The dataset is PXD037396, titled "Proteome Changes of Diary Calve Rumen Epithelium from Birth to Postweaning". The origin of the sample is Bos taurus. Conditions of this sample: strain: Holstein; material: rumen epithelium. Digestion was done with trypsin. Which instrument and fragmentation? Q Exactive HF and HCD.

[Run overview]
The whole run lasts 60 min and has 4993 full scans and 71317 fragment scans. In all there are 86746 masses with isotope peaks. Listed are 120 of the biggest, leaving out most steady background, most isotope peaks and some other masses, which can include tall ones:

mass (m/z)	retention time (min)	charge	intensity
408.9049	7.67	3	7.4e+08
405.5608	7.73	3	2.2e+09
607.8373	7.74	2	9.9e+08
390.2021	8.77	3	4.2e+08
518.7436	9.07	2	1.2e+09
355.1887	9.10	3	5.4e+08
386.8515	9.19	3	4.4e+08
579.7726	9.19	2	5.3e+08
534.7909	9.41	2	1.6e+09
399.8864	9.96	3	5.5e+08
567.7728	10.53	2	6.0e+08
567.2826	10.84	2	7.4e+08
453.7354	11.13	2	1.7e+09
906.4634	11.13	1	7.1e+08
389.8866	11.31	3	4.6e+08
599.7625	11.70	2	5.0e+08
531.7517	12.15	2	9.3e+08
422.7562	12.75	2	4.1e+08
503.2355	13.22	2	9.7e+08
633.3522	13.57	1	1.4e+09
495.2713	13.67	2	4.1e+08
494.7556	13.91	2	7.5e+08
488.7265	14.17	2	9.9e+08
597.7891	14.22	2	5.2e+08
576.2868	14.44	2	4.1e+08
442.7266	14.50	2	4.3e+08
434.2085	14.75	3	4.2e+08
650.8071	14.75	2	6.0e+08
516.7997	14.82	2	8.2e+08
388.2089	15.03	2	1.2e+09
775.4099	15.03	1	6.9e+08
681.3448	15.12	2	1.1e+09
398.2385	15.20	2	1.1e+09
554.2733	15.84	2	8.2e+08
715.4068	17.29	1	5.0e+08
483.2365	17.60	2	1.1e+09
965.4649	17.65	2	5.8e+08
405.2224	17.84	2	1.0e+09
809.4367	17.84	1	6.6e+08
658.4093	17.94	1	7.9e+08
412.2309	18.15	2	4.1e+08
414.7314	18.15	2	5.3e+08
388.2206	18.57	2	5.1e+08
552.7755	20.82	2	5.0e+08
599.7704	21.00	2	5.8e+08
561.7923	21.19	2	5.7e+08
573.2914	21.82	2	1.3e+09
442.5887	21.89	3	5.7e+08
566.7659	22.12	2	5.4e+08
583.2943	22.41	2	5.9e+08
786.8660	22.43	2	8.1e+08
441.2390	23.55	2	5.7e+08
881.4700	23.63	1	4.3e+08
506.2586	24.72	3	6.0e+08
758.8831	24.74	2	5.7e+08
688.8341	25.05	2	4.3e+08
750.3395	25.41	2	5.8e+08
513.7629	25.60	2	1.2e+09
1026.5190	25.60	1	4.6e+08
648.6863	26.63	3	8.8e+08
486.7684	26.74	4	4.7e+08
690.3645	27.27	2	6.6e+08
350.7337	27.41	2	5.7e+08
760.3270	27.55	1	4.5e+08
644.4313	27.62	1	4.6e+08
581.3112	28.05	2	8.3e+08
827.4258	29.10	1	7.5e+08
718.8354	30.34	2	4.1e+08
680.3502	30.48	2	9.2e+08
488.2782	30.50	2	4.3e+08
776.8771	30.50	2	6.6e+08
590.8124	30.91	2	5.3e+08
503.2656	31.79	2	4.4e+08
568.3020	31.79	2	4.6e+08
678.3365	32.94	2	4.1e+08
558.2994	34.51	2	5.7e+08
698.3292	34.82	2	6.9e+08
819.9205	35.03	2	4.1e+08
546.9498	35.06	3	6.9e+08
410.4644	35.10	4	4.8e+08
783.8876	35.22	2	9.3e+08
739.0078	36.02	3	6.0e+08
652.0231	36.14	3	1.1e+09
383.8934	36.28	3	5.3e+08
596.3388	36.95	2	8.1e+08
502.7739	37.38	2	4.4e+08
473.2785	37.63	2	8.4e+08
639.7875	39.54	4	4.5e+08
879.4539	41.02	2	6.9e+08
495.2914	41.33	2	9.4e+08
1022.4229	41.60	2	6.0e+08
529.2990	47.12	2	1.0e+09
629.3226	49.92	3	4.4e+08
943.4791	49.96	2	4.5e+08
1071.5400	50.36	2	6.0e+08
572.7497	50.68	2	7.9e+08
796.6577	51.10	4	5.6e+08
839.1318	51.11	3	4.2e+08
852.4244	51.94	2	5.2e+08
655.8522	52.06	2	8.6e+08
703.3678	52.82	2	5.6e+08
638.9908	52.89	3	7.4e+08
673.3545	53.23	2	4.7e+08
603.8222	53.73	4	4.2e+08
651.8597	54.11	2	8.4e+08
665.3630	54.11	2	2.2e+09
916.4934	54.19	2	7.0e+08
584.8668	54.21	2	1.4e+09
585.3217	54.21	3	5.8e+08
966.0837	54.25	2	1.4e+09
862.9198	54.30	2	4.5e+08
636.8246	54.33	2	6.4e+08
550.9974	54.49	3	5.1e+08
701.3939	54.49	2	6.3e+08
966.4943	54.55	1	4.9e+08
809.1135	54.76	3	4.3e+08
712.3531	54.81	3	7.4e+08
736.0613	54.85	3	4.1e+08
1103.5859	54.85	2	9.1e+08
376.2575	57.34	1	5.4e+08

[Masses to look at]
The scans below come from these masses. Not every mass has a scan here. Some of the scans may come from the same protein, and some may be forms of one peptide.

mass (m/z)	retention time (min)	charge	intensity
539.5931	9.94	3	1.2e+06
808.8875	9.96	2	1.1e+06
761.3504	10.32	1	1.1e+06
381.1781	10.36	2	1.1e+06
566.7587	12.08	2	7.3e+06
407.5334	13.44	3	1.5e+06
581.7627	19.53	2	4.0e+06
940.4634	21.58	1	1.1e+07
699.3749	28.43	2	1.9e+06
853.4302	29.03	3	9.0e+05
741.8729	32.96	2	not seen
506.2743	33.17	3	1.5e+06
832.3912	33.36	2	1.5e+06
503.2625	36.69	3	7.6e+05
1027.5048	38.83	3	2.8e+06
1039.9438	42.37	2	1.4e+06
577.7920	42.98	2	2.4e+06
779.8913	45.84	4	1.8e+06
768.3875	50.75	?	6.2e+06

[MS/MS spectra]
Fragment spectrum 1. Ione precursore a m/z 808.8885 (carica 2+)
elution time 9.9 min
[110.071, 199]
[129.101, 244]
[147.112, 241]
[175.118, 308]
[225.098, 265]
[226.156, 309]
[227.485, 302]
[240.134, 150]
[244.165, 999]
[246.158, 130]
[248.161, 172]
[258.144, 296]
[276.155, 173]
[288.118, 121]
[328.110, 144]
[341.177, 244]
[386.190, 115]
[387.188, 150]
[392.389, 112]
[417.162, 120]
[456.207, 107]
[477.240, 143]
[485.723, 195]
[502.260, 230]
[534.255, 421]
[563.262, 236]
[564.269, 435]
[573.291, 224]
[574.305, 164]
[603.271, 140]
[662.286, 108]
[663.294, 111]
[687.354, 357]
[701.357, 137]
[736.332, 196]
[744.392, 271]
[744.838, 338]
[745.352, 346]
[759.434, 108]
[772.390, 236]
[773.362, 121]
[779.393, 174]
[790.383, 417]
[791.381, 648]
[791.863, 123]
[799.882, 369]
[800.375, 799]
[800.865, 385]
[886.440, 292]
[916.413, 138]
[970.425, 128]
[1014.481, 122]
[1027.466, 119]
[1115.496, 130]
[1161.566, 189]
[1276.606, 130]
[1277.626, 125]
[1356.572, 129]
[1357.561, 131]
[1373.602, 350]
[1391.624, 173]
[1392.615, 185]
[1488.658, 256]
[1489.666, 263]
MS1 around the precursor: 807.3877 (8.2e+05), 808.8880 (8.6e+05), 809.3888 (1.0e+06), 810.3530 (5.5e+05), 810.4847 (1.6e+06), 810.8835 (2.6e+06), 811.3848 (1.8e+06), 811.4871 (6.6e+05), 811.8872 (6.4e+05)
Assignment: KPDDFQNAQAGSNPK, 99%
Protein: A-kinase anchoring protein 1 (AKAP1, E1BMU6)
Interpreted peaks:
mz,ion
147.112,y1
244.165,y2
502.260,y5
573.291,y6
701.357,y7
772.390,y8
886.440,y9
1014.481,y10
1161.566,y11
1276.606,y12
1391.624,y13
1488.658,y14
744.838,y14++
226.156,b2
341.177,b3
456.207,b4
603.271,b5
916.413,b8
1115.496,b10
1373.602,b13
129.101,y1-H2O
736.332,y14-NH3++
1027.466,b9-NH3
1356.572,b13-NH3
799.882,precursor-H2O++
800.375,precursor-NH3++
328.110,int PDD
1489.666,y14 13C

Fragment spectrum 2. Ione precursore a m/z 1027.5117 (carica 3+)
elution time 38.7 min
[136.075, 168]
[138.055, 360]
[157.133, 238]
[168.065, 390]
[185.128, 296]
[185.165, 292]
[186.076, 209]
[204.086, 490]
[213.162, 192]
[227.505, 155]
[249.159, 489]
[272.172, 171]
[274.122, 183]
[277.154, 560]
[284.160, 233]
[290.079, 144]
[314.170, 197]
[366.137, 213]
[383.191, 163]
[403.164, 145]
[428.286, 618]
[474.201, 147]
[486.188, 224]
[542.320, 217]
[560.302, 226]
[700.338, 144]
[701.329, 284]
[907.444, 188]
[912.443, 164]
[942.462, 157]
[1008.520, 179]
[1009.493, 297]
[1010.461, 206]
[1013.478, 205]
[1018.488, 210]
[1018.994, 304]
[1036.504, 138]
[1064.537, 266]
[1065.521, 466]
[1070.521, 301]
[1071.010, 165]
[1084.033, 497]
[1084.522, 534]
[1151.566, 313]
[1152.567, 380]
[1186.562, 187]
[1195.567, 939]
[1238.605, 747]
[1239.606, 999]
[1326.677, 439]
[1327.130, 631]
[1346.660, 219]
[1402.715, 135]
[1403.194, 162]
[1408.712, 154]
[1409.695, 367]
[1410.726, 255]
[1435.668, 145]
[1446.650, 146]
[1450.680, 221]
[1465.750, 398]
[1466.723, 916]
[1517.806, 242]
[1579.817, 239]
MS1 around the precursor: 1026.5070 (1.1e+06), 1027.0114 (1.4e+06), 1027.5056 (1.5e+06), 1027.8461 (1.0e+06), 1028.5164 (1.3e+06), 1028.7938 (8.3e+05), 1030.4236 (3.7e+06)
Assignment: IYISTLPYTQNIQVC[+57.0215]HIEGSQHHVDK, 60%
Protein: A-kinase anchoring protein 1 (AKAP1, E1BMU6), if the peptide is right
Interpreted peaks:
mz,ion
907.444,y8
1446.650,y12
1065.521,y18++
1195.567,y20++
1402.715,y24++
277.154,b2
1018.488,y9-H2O
942.462,y16-NH3++
1186.562,y20-H2O++
560.302,b5-H2O
1517.806,b13-H2O
249.159,a2
136.075,Y immonium

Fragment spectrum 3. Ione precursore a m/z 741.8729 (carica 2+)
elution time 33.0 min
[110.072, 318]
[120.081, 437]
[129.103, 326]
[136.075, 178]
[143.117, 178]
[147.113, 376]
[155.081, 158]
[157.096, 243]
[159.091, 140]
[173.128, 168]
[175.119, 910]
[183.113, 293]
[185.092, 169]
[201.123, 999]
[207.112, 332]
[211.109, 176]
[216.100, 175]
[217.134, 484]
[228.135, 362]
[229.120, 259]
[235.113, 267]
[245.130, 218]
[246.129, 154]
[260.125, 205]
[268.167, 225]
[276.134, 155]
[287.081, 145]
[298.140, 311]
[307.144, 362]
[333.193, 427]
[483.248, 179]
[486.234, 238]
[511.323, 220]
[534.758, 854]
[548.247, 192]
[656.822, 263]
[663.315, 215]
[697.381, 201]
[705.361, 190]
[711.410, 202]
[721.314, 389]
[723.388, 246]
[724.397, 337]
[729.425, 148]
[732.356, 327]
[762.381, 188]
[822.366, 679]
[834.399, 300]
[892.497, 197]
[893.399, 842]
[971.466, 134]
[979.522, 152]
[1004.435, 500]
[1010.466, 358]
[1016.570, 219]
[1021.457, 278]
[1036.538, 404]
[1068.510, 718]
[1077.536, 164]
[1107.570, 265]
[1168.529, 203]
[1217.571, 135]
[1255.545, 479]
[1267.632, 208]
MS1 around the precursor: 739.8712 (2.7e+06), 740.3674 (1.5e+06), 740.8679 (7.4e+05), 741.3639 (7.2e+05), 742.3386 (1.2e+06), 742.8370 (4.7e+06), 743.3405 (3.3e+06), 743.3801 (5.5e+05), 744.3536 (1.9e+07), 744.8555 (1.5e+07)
Assignment: GLPFPHEAVEVC[+57.0215]K, 99%
Protein: A-kinase anchoring protein 1 (AKAP1, E1BMU6)
Interpreted peaks:
mz,ion
147.113,y1
307.144,y2
705.361,y6
834.399,y7
971.466,y8
486.234,y8++
1068.510,y9
534.758,y9++
656.822,y11++
268.167,b3
1077.536,b10
129.103,y1-H2O
143.117,a2
663.315,int PHEAVE
110.072,H immonium
120.081,F immonium
Looks chimeric with: EVSFQATGESDWK (2+), giving b2 229.120, y2 333.193, y6 721.314, y7 822.366, y8 893.399, y9 1021.457, y10 1168.529

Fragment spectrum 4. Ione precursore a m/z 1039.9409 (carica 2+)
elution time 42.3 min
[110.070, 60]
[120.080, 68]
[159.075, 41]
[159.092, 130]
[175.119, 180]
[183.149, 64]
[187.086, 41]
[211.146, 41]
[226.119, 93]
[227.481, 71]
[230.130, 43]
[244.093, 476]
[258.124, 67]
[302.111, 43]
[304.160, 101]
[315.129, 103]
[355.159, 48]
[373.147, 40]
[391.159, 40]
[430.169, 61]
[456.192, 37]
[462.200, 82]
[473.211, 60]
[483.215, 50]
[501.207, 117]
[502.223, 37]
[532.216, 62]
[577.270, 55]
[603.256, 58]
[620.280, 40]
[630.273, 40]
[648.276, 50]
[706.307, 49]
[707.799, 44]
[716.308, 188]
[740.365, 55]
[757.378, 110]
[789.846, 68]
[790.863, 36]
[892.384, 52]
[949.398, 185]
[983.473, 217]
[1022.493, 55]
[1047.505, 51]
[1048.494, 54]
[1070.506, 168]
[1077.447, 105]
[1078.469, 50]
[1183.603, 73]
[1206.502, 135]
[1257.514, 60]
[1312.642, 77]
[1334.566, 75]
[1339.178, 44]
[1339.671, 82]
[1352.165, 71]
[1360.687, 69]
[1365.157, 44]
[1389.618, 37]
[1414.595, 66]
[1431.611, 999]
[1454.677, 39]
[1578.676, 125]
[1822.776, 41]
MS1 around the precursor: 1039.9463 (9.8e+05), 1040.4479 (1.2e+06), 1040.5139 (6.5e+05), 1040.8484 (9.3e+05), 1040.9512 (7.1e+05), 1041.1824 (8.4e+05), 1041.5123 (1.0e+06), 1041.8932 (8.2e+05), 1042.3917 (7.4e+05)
Assignment: AWDGAFPQEQGGEETWDR, 99%
Protein: A-kinase anchoring protein 1 (AKAP1, E1BMU6)
Interpreted peaks:
mz,ion
175.119,y1
577.270,y4
706.307,y5
892.384,y7
949.398,y8
1077.447,y9
1206.502,y10
1334.566,y11
1431.611,y12
716.308,y12++
1578.676,y13
789.846,y13++
258.124,b2
373.147,b3
430.169,b4
501.207,b5
648.276,b6
1414.595,y12-NH3
707.799,y12-NH3++
630.273,b6-H2O
230.130,a2
473.211,a5
620.280,a6
226.119,int PQ
244.093,int DGA
302.111,int WD
315.129,int EQG
355.159,int PQE
391.159,int DGAF
483.215,int PQEQ
120.080,F immonium
159.092,W immonium

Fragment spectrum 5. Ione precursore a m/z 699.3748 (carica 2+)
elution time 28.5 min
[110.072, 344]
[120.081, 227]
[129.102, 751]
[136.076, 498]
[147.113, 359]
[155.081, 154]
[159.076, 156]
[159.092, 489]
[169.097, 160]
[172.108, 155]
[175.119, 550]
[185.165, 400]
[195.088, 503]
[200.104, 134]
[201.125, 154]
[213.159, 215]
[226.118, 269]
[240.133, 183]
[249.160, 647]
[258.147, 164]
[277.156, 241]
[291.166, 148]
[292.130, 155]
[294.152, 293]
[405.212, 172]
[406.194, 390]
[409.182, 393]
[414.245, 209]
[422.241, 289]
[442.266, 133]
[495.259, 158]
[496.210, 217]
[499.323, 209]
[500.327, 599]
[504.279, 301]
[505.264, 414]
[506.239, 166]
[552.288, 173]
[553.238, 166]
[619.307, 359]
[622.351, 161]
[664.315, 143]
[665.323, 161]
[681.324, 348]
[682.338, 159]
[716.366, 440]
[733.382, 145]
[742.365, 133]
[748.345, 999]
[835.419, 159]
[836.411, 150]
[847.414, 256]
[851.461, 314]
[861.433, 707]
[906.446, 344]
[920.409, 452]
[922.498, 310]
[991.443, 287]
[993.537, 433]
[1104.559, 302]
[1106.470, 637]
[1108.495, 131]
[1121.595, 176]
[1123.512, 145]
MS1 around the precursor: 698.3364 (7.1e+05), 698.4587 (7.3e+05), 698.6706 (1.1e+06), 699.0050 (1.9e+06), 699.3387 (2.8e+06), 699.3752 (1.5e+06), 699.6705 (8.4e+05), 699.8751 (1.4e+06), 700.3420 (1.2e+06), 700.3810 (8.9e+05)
Assignment: LYQAATQTVFQK, 99%
Protein: Geranylgeranyl transferase type-2 subunit alpha (RABGGTA, Q5EA80)
Interpreted peaks:
mz,ion
147.113,y1
422.241,y3
622.351,y5
851.461,y7
922.498,y8
993.537,y9
1121.595,y10
277.156,b2
405.212,b3
129.102,y1-H2O
258.147,y2-NH3
504.279,y4-NH3
733.382,y6-NH3
1104.559,y10-NH3
249.160,a2
120.081,F immonium
136.076,Y immonium
Looks chimeric with: DAYRPTTDADKIEDEVTR (3+), giving y1 175.119, b4 506.239, y5 619.307, y6 748.345, y7 861.433, b8 920.409, b9 991.443, b10 1106.470

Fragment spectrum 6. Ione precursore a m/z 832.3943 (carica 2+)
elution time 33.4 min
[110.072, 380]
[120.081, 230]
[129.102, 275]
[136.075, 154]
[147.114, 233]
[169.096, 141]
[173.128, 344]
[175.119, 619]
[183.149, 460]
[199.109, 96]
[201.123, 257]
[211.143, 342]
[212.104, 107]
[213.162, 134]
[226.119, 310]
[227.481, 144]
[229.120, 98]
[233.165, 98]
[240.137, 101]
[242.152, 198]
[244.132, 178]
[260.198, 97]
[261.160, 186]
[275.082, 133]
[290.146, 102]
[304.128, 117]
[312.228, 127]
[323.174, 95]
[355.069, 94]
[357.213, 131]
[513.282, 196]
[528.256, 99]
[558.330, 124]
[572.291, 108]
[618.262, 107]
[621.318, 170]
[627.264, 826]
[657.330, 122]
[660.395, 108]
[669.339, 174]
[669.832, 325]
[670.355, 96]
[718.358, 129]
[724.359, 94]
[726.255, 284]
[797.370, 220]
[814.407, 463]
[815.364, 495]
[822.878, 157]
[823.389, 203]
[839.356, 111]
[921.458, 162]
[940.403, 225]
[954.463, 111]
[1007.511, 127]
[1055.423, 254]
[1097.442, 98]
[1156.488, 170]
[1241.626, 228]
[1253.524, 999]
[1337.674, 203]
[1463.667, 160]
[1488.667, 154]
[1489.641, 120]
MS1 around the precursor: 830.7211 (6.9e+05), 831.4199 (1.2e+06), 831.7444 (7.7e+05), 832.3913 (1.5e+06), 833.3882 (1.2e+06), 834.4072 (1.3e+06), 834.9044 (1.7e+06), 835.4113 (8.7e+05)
Assignment: TVPLPTDTLGC[+57.0215]SC[+57.0215]SR, 99%
Protein: Ectonucleotide pyrophosphatase/phosphodiesterase family member 3 (ENPP3, P15396)
Interpreted peaks:
mz,ion
175.119,y1
726.255,y6
839.356,y7
940.403,y8
1055.423,y9
1156.488,y10
1253.524,y11
627.264,y11++
1463.667,y13
201.123,b2
1489.641,b14
618.262,y11-H2O++
173.128,a2
823.389,precursor-H2O++

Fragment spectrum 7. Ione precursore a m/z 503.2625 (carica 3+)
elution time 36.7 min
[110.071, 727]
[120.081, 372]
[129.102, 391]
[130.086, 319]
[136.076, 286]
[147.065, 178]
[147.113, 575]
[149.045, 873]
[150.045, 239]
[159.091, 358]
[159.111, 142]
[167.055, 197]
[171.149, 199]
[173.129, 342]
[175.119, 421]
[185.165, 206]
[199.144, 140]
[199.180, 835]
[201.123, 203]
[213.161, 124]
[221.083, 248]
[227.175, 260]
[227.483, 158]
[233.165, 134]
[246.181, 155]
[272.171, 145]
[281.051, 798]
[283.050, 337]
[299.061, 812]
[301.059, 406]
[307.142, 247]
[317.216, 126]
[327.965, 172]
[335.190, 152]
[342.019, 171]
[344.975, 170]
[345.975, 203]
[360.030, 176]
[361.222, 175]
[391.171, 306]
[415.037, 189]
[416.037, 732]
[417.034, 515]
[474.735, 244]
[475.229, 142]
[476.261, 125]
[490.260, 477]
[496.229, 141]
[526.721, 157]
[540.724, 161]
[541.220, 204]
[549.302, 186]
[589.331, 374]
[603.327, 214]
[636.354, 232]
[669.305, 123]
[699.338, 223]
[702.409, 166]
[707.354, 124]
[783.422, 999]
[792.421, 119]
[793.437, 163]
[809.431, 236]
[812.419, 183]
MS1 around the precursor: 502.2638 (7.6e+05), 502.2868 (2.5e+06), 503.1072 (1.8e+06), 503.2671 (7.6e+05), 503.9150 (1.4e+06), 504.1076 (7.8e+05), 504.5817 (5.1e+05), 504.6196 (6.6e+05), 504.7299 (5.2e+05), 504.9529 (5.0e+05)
Assignment: THMNIVIGHVDSGK, 60%
Protein: a variant or close relative of Elongation factor 1-alpha 1 (EEF1A1, P68103), if the peptide is right
Interpreted peaks:
mz,ion
147.113,y1
699.338,y7
812.419,y8
809.431,b7
129.102,y1-H2O
130.086,y1-NH3
792.421,b7-NH3
110.071,H immonium

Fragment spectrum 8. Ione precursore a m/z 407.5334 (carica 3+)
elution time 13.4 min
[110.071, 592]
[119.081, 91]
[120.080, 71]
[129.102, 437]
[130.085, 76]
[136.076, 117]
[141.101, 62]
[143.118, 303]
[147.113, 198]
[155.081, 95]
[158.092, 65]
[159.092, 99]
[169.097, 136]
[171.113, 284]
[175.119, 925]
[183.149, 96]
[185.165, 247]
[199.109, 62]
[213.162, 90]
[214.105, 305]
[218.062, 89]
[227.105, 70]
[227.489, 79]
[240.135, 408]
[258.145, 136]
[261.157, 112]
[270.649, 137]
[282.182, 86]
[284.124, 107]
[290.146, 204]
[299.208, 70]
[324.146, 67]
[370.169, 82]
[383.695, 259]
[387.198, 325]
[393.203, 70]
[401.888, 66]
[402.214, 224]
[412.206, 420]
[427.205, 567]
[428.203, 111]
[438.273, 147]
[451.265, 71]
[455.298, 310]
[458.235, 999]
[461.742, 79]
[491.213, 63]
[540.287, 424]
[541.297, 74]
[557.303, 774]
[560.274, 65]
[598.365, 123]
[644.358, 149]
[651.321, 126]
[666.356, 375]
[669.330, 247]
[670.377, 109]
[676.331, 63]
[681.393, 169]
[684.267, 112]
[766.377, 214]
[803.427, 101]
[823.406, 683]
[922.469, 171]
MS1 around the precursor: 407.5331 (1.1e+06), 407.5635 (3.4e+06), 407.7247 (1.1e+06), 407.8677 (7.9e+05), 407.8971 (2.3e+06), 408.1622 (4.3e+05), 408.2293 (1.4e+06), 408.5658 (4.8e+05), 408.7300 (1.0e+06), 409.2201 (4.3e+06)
Assignment: TC[+57.0215]GVHSQYLR, 98%
Protein: Ectonucleotide pyrophosphatase/phosphodiesterase family member 3 (ENPP3, P15396)
Interpreted peaks:
mz,ion
175.119,y1
451.265,y3
666.356,y5
803.427,y6
402.214,y6++
560.274,y9++
158.092,y1-NH3
393.203,y6-H2O++
110.071,H immonium
136.076,Y immonium

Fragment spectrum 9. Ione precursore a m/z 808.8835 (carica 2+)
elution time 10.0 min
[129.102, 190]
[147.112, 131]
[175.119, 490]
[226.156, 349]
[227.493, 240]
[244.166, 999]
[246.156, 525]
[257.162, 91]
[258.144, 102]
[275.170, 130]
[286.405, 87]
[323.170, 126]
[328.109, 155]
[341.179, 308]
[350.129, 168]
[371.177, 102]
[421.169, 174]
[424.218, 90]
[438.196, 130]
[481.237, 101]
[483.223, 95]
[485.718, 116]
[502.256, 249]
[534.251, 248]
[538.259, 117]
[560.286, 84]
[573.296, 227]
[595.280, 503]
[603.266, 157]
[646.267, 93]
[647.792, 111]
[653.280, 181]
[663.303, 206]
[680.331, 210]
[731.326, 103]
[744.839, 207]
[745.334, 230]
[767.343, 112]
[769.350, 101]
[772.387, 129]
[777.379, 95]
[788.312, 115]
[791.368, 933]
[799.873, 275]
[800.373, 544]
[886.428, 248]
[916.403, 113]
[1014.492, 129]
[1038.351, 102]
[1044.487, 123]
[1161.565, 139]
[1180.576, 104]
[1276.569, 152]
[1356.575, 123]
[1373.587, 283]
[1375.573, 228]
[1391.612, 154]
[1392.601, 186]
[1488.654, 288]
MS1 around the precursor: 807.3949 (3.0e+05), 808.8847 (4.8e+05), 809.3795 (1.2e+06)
The same precursor as scan 1 and at about the same time. Shared peaks include that scan's y6, y8, y9, y10, y11, y13, y14 and y14++.
Assignment: KPDDFQNAQAGSNPK, 99%
Protein: A-kinase anchoring protein 1 (AKAP1, E1BMU6)
Interpreted peaks:
mz,ion
147.112,y1
244.166,y2
502.256,y5
573.296,y6
772.387,y8
886.428,y9
1014.492,y10
1161.565,y11
1276.569,y12
1391.612,y13
1488.654,y14
744.839,y14++
226.156,b2
341.179,b3
603.266,b5
731.326,b6
916.403,b8
1044.487,b9
1373.587,b13
129.102,y1-H2O
323.170,b3-H2O
438.196,b4-H2O
1356.575,b13-NH3
799.873,precursor-H2O++
800.373,precursor-NH3++
328.109,int PDD
745.334,y14++ 13C

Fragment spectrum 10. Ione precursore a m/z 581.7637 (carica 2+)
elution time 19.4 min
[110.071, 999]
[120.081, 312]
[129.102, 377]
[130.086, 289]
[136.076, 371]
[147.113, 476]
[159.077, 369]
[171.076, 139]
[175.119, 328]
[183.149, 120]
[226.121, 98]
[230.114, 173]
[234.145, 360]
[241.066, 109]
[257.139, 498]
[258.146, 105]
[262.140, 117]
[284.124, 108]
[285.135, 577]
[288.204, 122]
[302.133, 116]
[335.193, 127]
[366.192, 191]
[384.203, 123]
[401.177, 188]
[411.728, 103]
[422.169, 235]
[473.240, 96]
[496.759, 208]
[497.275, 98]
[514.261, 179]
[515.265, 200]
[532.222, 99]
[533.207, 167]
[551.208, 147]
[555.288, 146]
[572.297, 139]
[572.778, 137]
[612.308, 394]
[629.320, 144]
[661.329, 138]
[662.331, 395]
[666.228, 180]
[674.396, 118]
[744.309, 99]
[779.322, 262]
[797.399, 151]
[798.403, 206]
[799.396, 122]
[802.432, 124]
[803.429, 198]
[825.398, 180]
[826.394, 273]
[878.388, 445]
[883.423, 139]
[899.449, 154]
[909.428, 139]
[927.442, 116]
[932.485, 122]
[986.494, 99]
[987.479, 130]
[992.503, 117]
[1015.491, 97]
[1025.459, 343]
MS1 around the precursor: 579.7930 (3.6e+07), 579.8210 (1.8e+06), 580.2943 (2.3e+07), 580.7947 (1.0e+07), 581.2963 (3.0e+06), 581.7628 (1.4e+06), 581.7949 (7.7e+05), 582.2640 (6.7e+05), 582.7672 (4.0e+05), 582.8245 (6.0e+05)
Assignment: HFVLDEC[+57.0215]DK, 99%
Protein: a variant or close relative of Spliceosome RNA helicase DDX39B (DDX39B, Q3T147)
Interpreted peaks:
mz,ion
147.113,y1
262.140,y2
422.169,y3
551.208,y4
666.228,y5
779.322,y6
878.388,y7
1025.459,y8
285.135,b2
384.203,b3
612.308,b5
129.102,y1-H2O
130.086,y1-NH3
533.207,y4-H2O
366.192,b3-H2O
257.139,a2
110.071,H immonium
120.081,F immonium

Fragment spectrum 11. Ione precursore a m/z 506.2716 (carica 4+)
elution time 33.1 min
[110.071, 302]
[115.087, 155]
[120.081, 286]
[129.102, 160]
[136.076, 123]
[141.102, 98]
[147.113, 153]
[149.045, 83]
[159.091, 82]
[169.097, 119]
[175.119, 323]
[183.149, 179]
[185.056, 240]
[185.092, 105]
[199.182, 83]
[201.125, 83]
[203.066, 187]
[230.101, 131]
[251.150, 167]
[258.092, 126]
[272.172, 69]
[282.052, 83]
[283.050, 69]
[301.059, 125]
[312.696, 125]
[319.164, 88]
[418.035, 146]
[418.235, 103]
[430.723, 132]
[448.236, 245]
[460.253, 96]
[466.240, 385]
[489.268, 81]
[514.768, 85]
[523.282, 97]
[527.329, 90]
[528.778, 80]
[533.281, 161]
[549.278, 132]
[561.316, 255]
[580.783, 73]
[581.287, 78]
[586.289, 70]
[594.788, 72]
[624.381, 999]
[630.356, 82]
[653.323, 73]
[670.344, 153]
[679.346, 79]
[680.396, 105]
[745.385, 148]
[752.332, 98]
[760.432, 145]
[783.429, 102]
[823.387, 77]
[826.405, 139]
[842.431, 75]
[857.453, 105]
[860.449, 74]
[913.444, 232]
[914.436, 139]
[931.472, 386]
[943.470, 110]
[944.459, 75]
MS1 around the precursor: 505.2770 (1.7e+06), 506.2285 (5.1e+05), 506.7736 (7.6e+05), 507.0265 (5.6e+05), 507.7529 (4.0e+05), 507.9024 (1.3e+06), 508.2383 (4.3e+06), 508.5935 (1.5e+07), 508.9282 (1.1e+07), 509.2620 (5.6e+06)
Assignment: NSAHHISLAPC[+57.0215]PLPAAPLR, 90%
Protein: A-kinase anchoring protein 1 (AKAP1, E1BMU6)
Interpreted peaks:
mz,ion
175.119,y1
527.329,y5
624.381,y6
312.696,y6++
860.449,b8
430.723,b8++
931.472,b9
466.240,b9++
514.768,b10++
594.788,b11++
489.268,y9-NH3++
185.056,b2-NH3
842.431,b8-H2O
914.436,b9-NH3
110.071,H immonium

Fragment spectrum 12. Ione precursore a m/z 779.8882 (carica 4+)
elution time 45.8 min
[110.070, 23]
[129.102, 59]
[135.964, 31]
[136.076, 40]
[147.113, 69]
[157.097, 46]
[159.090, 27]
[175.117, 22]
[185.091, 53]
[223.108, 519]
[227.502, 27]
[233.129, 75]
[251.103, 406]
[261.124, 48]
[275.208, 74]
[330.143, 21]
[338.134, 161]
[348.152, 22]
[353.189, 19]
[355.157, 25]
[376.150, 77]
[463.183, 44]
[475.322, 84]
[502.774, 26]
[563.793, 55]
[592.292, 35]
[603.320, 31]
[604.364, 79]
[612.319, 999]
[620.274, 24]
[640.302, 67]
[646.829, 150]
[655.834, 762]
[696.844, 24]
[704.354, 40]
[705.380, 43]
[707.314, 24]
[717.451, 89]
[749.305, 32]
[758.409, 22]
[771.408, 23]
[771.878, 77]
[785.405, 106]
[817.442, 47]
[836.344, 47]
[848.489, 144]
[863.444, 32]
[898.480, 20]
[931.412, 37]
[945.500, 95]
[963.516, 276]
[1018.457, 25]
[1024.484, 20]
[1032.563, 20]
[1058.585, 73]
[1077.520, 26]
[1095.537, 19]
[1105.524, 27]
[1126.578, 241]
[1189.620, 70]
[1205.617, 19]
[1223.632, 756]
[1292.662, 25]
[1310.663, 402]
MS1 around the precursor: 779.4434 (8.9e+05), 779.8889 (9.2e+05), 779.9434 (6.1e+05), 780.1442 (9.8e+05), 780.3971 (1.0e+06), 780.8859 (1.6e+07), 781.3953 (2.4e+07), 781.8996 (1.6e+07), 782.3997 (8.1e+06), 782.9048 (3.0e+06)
Assignment: NRPSHIWLC[+57.0215]DLPATSLNDQLPQHTFR, 90%
Protein: Geranylgeranyl transferase type-2 subunit alpha (RABGGTA, Q5EA80)
Interpreted peaks:
mz,ion
175.117,y1
785.405,y6
898.480,y7
592.292,b5
705.380,b6
353.189,b6++
502.774,b8++
640.302,b10++
696.844,b11++
771.878,b13-H2O++
110.070,H immonium
159.090,W immonium

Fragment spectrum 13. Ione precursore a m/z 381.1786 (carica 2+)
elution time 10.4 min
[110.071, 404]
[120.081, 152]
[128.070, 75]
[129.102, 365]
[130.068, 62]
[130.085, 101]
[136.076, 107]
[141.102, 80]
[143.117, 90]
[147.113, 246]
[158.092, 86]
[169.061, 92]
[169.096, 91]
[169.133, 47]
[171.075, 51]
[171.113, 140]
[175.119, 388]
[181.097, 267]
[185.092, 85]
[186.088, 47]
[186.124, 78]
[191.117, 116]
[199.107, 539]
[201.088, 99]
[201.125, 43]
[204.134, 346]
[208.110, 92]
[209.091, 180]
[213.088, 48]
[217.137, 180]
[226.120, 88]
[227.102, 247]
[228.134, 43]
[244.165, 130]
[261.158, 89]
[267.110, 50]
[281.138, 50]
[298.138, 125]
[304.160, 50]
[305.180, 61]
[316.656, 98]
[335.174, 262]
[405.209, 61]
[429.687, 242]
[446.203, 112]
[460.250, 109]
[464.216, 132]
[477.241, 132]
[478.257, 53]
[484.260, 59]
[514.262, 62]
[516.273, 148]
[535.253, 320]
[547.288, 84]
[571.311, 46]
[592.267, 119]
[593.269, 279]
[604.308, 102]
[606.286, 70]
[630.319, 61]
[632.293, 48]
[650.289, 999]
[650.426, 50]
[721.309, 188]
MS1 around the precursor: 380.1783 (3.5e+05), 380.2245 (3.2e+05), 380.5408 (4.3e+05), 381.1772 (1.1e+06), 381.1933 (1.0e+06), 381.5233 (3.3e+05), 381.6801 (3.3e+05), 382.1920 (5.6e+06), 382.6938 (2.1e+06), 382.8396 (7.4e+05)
Assignment: [+26.0157]-EAAEMGK, 85%
Protein: Elongation factor 1-alpha 1 (EEF1A1, P68103) (or a close relative)
Interpreted peaks:
mz,ion
147.113,y1
204.134,y2
335.174,y3
464.216,y4
535.253,y5
606.286,y6
227.102,b2
298.138,b3
129.102,y1-H2O
130.085,y1-NH3
186.124,y2-H2O
446.203,y4-H2O
209.091,b2-H2O
128.070,a1
199.107,a2

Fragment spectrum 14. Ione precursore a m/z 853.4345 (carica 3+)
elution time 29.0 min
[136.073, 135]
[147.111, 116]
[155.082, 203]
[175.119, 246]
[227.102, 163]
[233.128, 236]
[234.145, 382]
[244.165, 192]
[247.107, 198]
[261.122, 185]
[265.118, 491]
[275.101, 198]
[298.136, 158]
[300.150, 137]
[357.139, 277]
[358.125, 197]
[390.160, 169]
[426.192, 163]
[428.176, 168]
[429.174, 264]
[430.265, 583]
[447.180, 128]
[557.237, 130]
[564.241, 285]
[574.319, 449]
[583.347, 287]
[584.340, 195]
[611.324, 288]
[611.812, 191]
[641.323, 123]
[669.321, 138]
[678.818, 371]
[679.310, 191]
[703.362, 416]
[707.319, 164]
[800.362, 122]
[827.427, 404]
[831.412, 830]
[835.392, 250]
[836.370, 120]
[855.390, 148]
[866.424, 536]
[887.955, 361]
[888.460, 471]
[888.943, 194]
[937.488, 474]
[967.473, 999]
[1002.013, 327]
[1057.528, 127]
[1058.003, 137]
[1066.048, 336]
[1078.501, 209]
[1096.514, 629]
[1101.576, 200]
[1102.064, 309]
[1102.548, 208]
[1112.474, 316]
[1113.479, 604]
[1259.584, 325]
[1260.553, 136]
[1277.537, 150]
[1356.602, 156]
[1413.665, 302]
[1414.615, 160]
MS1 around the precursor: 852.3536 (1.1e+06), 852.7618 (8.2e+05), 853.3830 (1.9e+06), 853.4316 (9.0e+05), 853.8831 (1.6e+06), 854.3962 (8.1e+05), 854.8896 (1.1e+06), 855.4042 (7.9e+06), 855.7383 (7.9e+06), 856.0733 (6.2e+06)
Assignment: AGPEAQEVLPVEDSRPGAASPPPER with an M+2 precursor, 90%
Protein: A-kinase anchoring protein 1 (AKAP1, E1BMU6)
Interpreted peaks:
mz,ion
175.119,y1
611.324,y12++
831.412,y16++
887.955,y17++
937.488,y18++
1002.013,y19++
1066.048,y20++
1101.576,y21++
426.192,b5
1057.528,y20-NH3++
888.460,y17++ 13C

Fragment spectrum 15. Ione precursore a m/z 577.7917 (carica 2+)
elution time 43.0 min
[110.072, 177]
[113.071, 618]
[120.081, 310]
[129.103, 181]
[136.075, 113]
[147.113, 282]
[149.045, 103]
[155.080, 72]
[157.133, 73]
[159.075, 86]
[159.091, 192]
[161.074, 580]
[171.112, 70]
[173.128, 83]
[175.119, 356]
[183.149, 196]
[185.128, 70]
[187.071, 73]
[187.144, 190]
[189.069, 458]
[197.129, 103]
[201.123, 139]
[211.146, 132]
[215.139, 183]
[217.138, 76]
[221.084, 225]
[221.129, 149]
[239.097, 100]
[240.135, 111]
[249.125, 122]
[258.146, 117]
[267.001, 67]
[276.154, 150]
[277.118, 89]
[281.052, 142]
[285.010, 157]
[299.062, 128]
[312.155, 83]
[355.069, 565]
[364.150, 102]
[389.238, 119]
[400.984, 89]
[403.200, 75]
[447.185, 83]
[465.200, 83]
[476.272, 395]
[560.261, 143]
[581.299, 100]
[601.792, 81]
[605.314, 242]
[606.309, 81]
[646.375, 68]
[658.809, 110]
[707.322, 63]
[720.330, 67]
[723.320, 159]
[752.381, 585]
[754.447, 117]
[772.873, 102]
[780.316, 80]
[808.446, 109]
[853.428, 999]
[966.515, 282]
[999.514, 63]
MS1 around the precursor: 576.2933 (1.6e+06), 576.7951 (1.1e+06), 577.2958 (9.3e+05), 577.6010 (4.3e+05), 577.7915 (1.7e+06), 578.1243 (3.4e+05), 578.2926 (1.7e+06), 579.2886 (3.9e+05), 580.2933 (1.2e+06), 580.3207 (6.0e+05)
Assignment: GMITFESLEK, 99%
Protein: Plasminogen receptor with a C-terminal lysine (PLGRKT, F6Q722)
Interpreted peaks:
mz,ion
147.113,y1
276.154,y2
389.238,y3
476.272,y4
605.314,y5
752.381,y6
853.428,y7
966.515,y8
189.069,b2
403.200,b4
129.103,y1-H2O
258.146,y2-H2O
161.074,a2
364.150,int FES
465.200,int TFES
120.081,F immonium

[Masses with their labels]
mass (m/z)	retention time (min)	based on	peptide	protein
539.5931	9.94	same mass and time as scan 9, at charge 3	KPDDFQNAQAGSNPK	AKAP1
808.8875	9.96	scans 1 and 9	KPDDFQNAQAGSNPK	AKAP1
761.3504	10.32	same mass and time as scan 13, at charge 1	[+26.0157]-EAAEMGK	EEF1A1 (or a close relative)
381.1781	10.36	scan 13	[+26.0157]-EAAEMGK	EEF1A1 (or a close relative)
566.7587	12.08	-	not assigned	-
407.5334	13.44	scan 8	TC[+57.0215]GVHSQYLR	ENPP3
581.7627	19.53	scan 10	HFVLDEC[+57.0215]DK	a variant or close relative of DDX39B
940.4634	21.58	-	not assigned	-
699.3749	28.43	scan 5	LYQAATQTVFQK	RABGGTA
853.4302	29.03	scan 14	AGPEAQEVLPVEDSRPGAASPPPER with an M+2 precursor	AKAP1
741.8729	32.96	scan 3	GLPFPHEAVEVC[+57.0215]K	AKAP1
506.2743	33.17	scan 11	NSAHHISLAPC[+57.0215]PLPAAPLR	AKAP1
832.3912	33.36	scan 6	TVPLPTDTLGC[+57.0215]SC[+57.0215]SR	ENPP3
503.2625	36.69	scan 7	THMNIVIGHVDSGK (uncertain)	a variant or close relative of EEF1A1, if the peptide is right
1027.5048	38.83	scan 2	IYISTLPYTQNIQVC[+57.0215]HIEGSQHHVDK (uncertain)	AKAP1, if the peptide is right
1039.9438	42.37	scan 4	AWDGAFPQEQGGEETWDR	AKAP1
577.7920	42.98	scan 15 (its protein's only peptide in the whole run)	GMITFESLEK	PLGRKT (rests on one peptide)
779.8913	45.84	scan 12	NRPSHIWLC[+57.0215]DLPATSLNDQLPQHTFR	RABGGTA
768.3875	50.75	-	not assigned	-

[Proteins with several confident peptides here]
- Scans 1, 3, 4, 9, 11 and 14: 5 peptides of A-kinase anchoring protein 1 (AKAP1, E1BMU6). These scans cover residues 49-73, 143-155, 259-276, 394-412 and 529-543 of its 843 residues. Scan 2 may belong here too.
- Scans 5 and 12: 2 peptides of Geranylgeranyl transferase type-2 subunit alpha (RABGGTA, Q5EA80). These scans cover residues 27-38 and 294-319 of its 567 residues.
- Scans 6 and 8: 2 peptides of Ectonucleotide pyrophosphatase/phosphodiesterase family member 3 (ENPP3, P15396). These scans cover residues 189-198 and 564-578 of its 874 residues.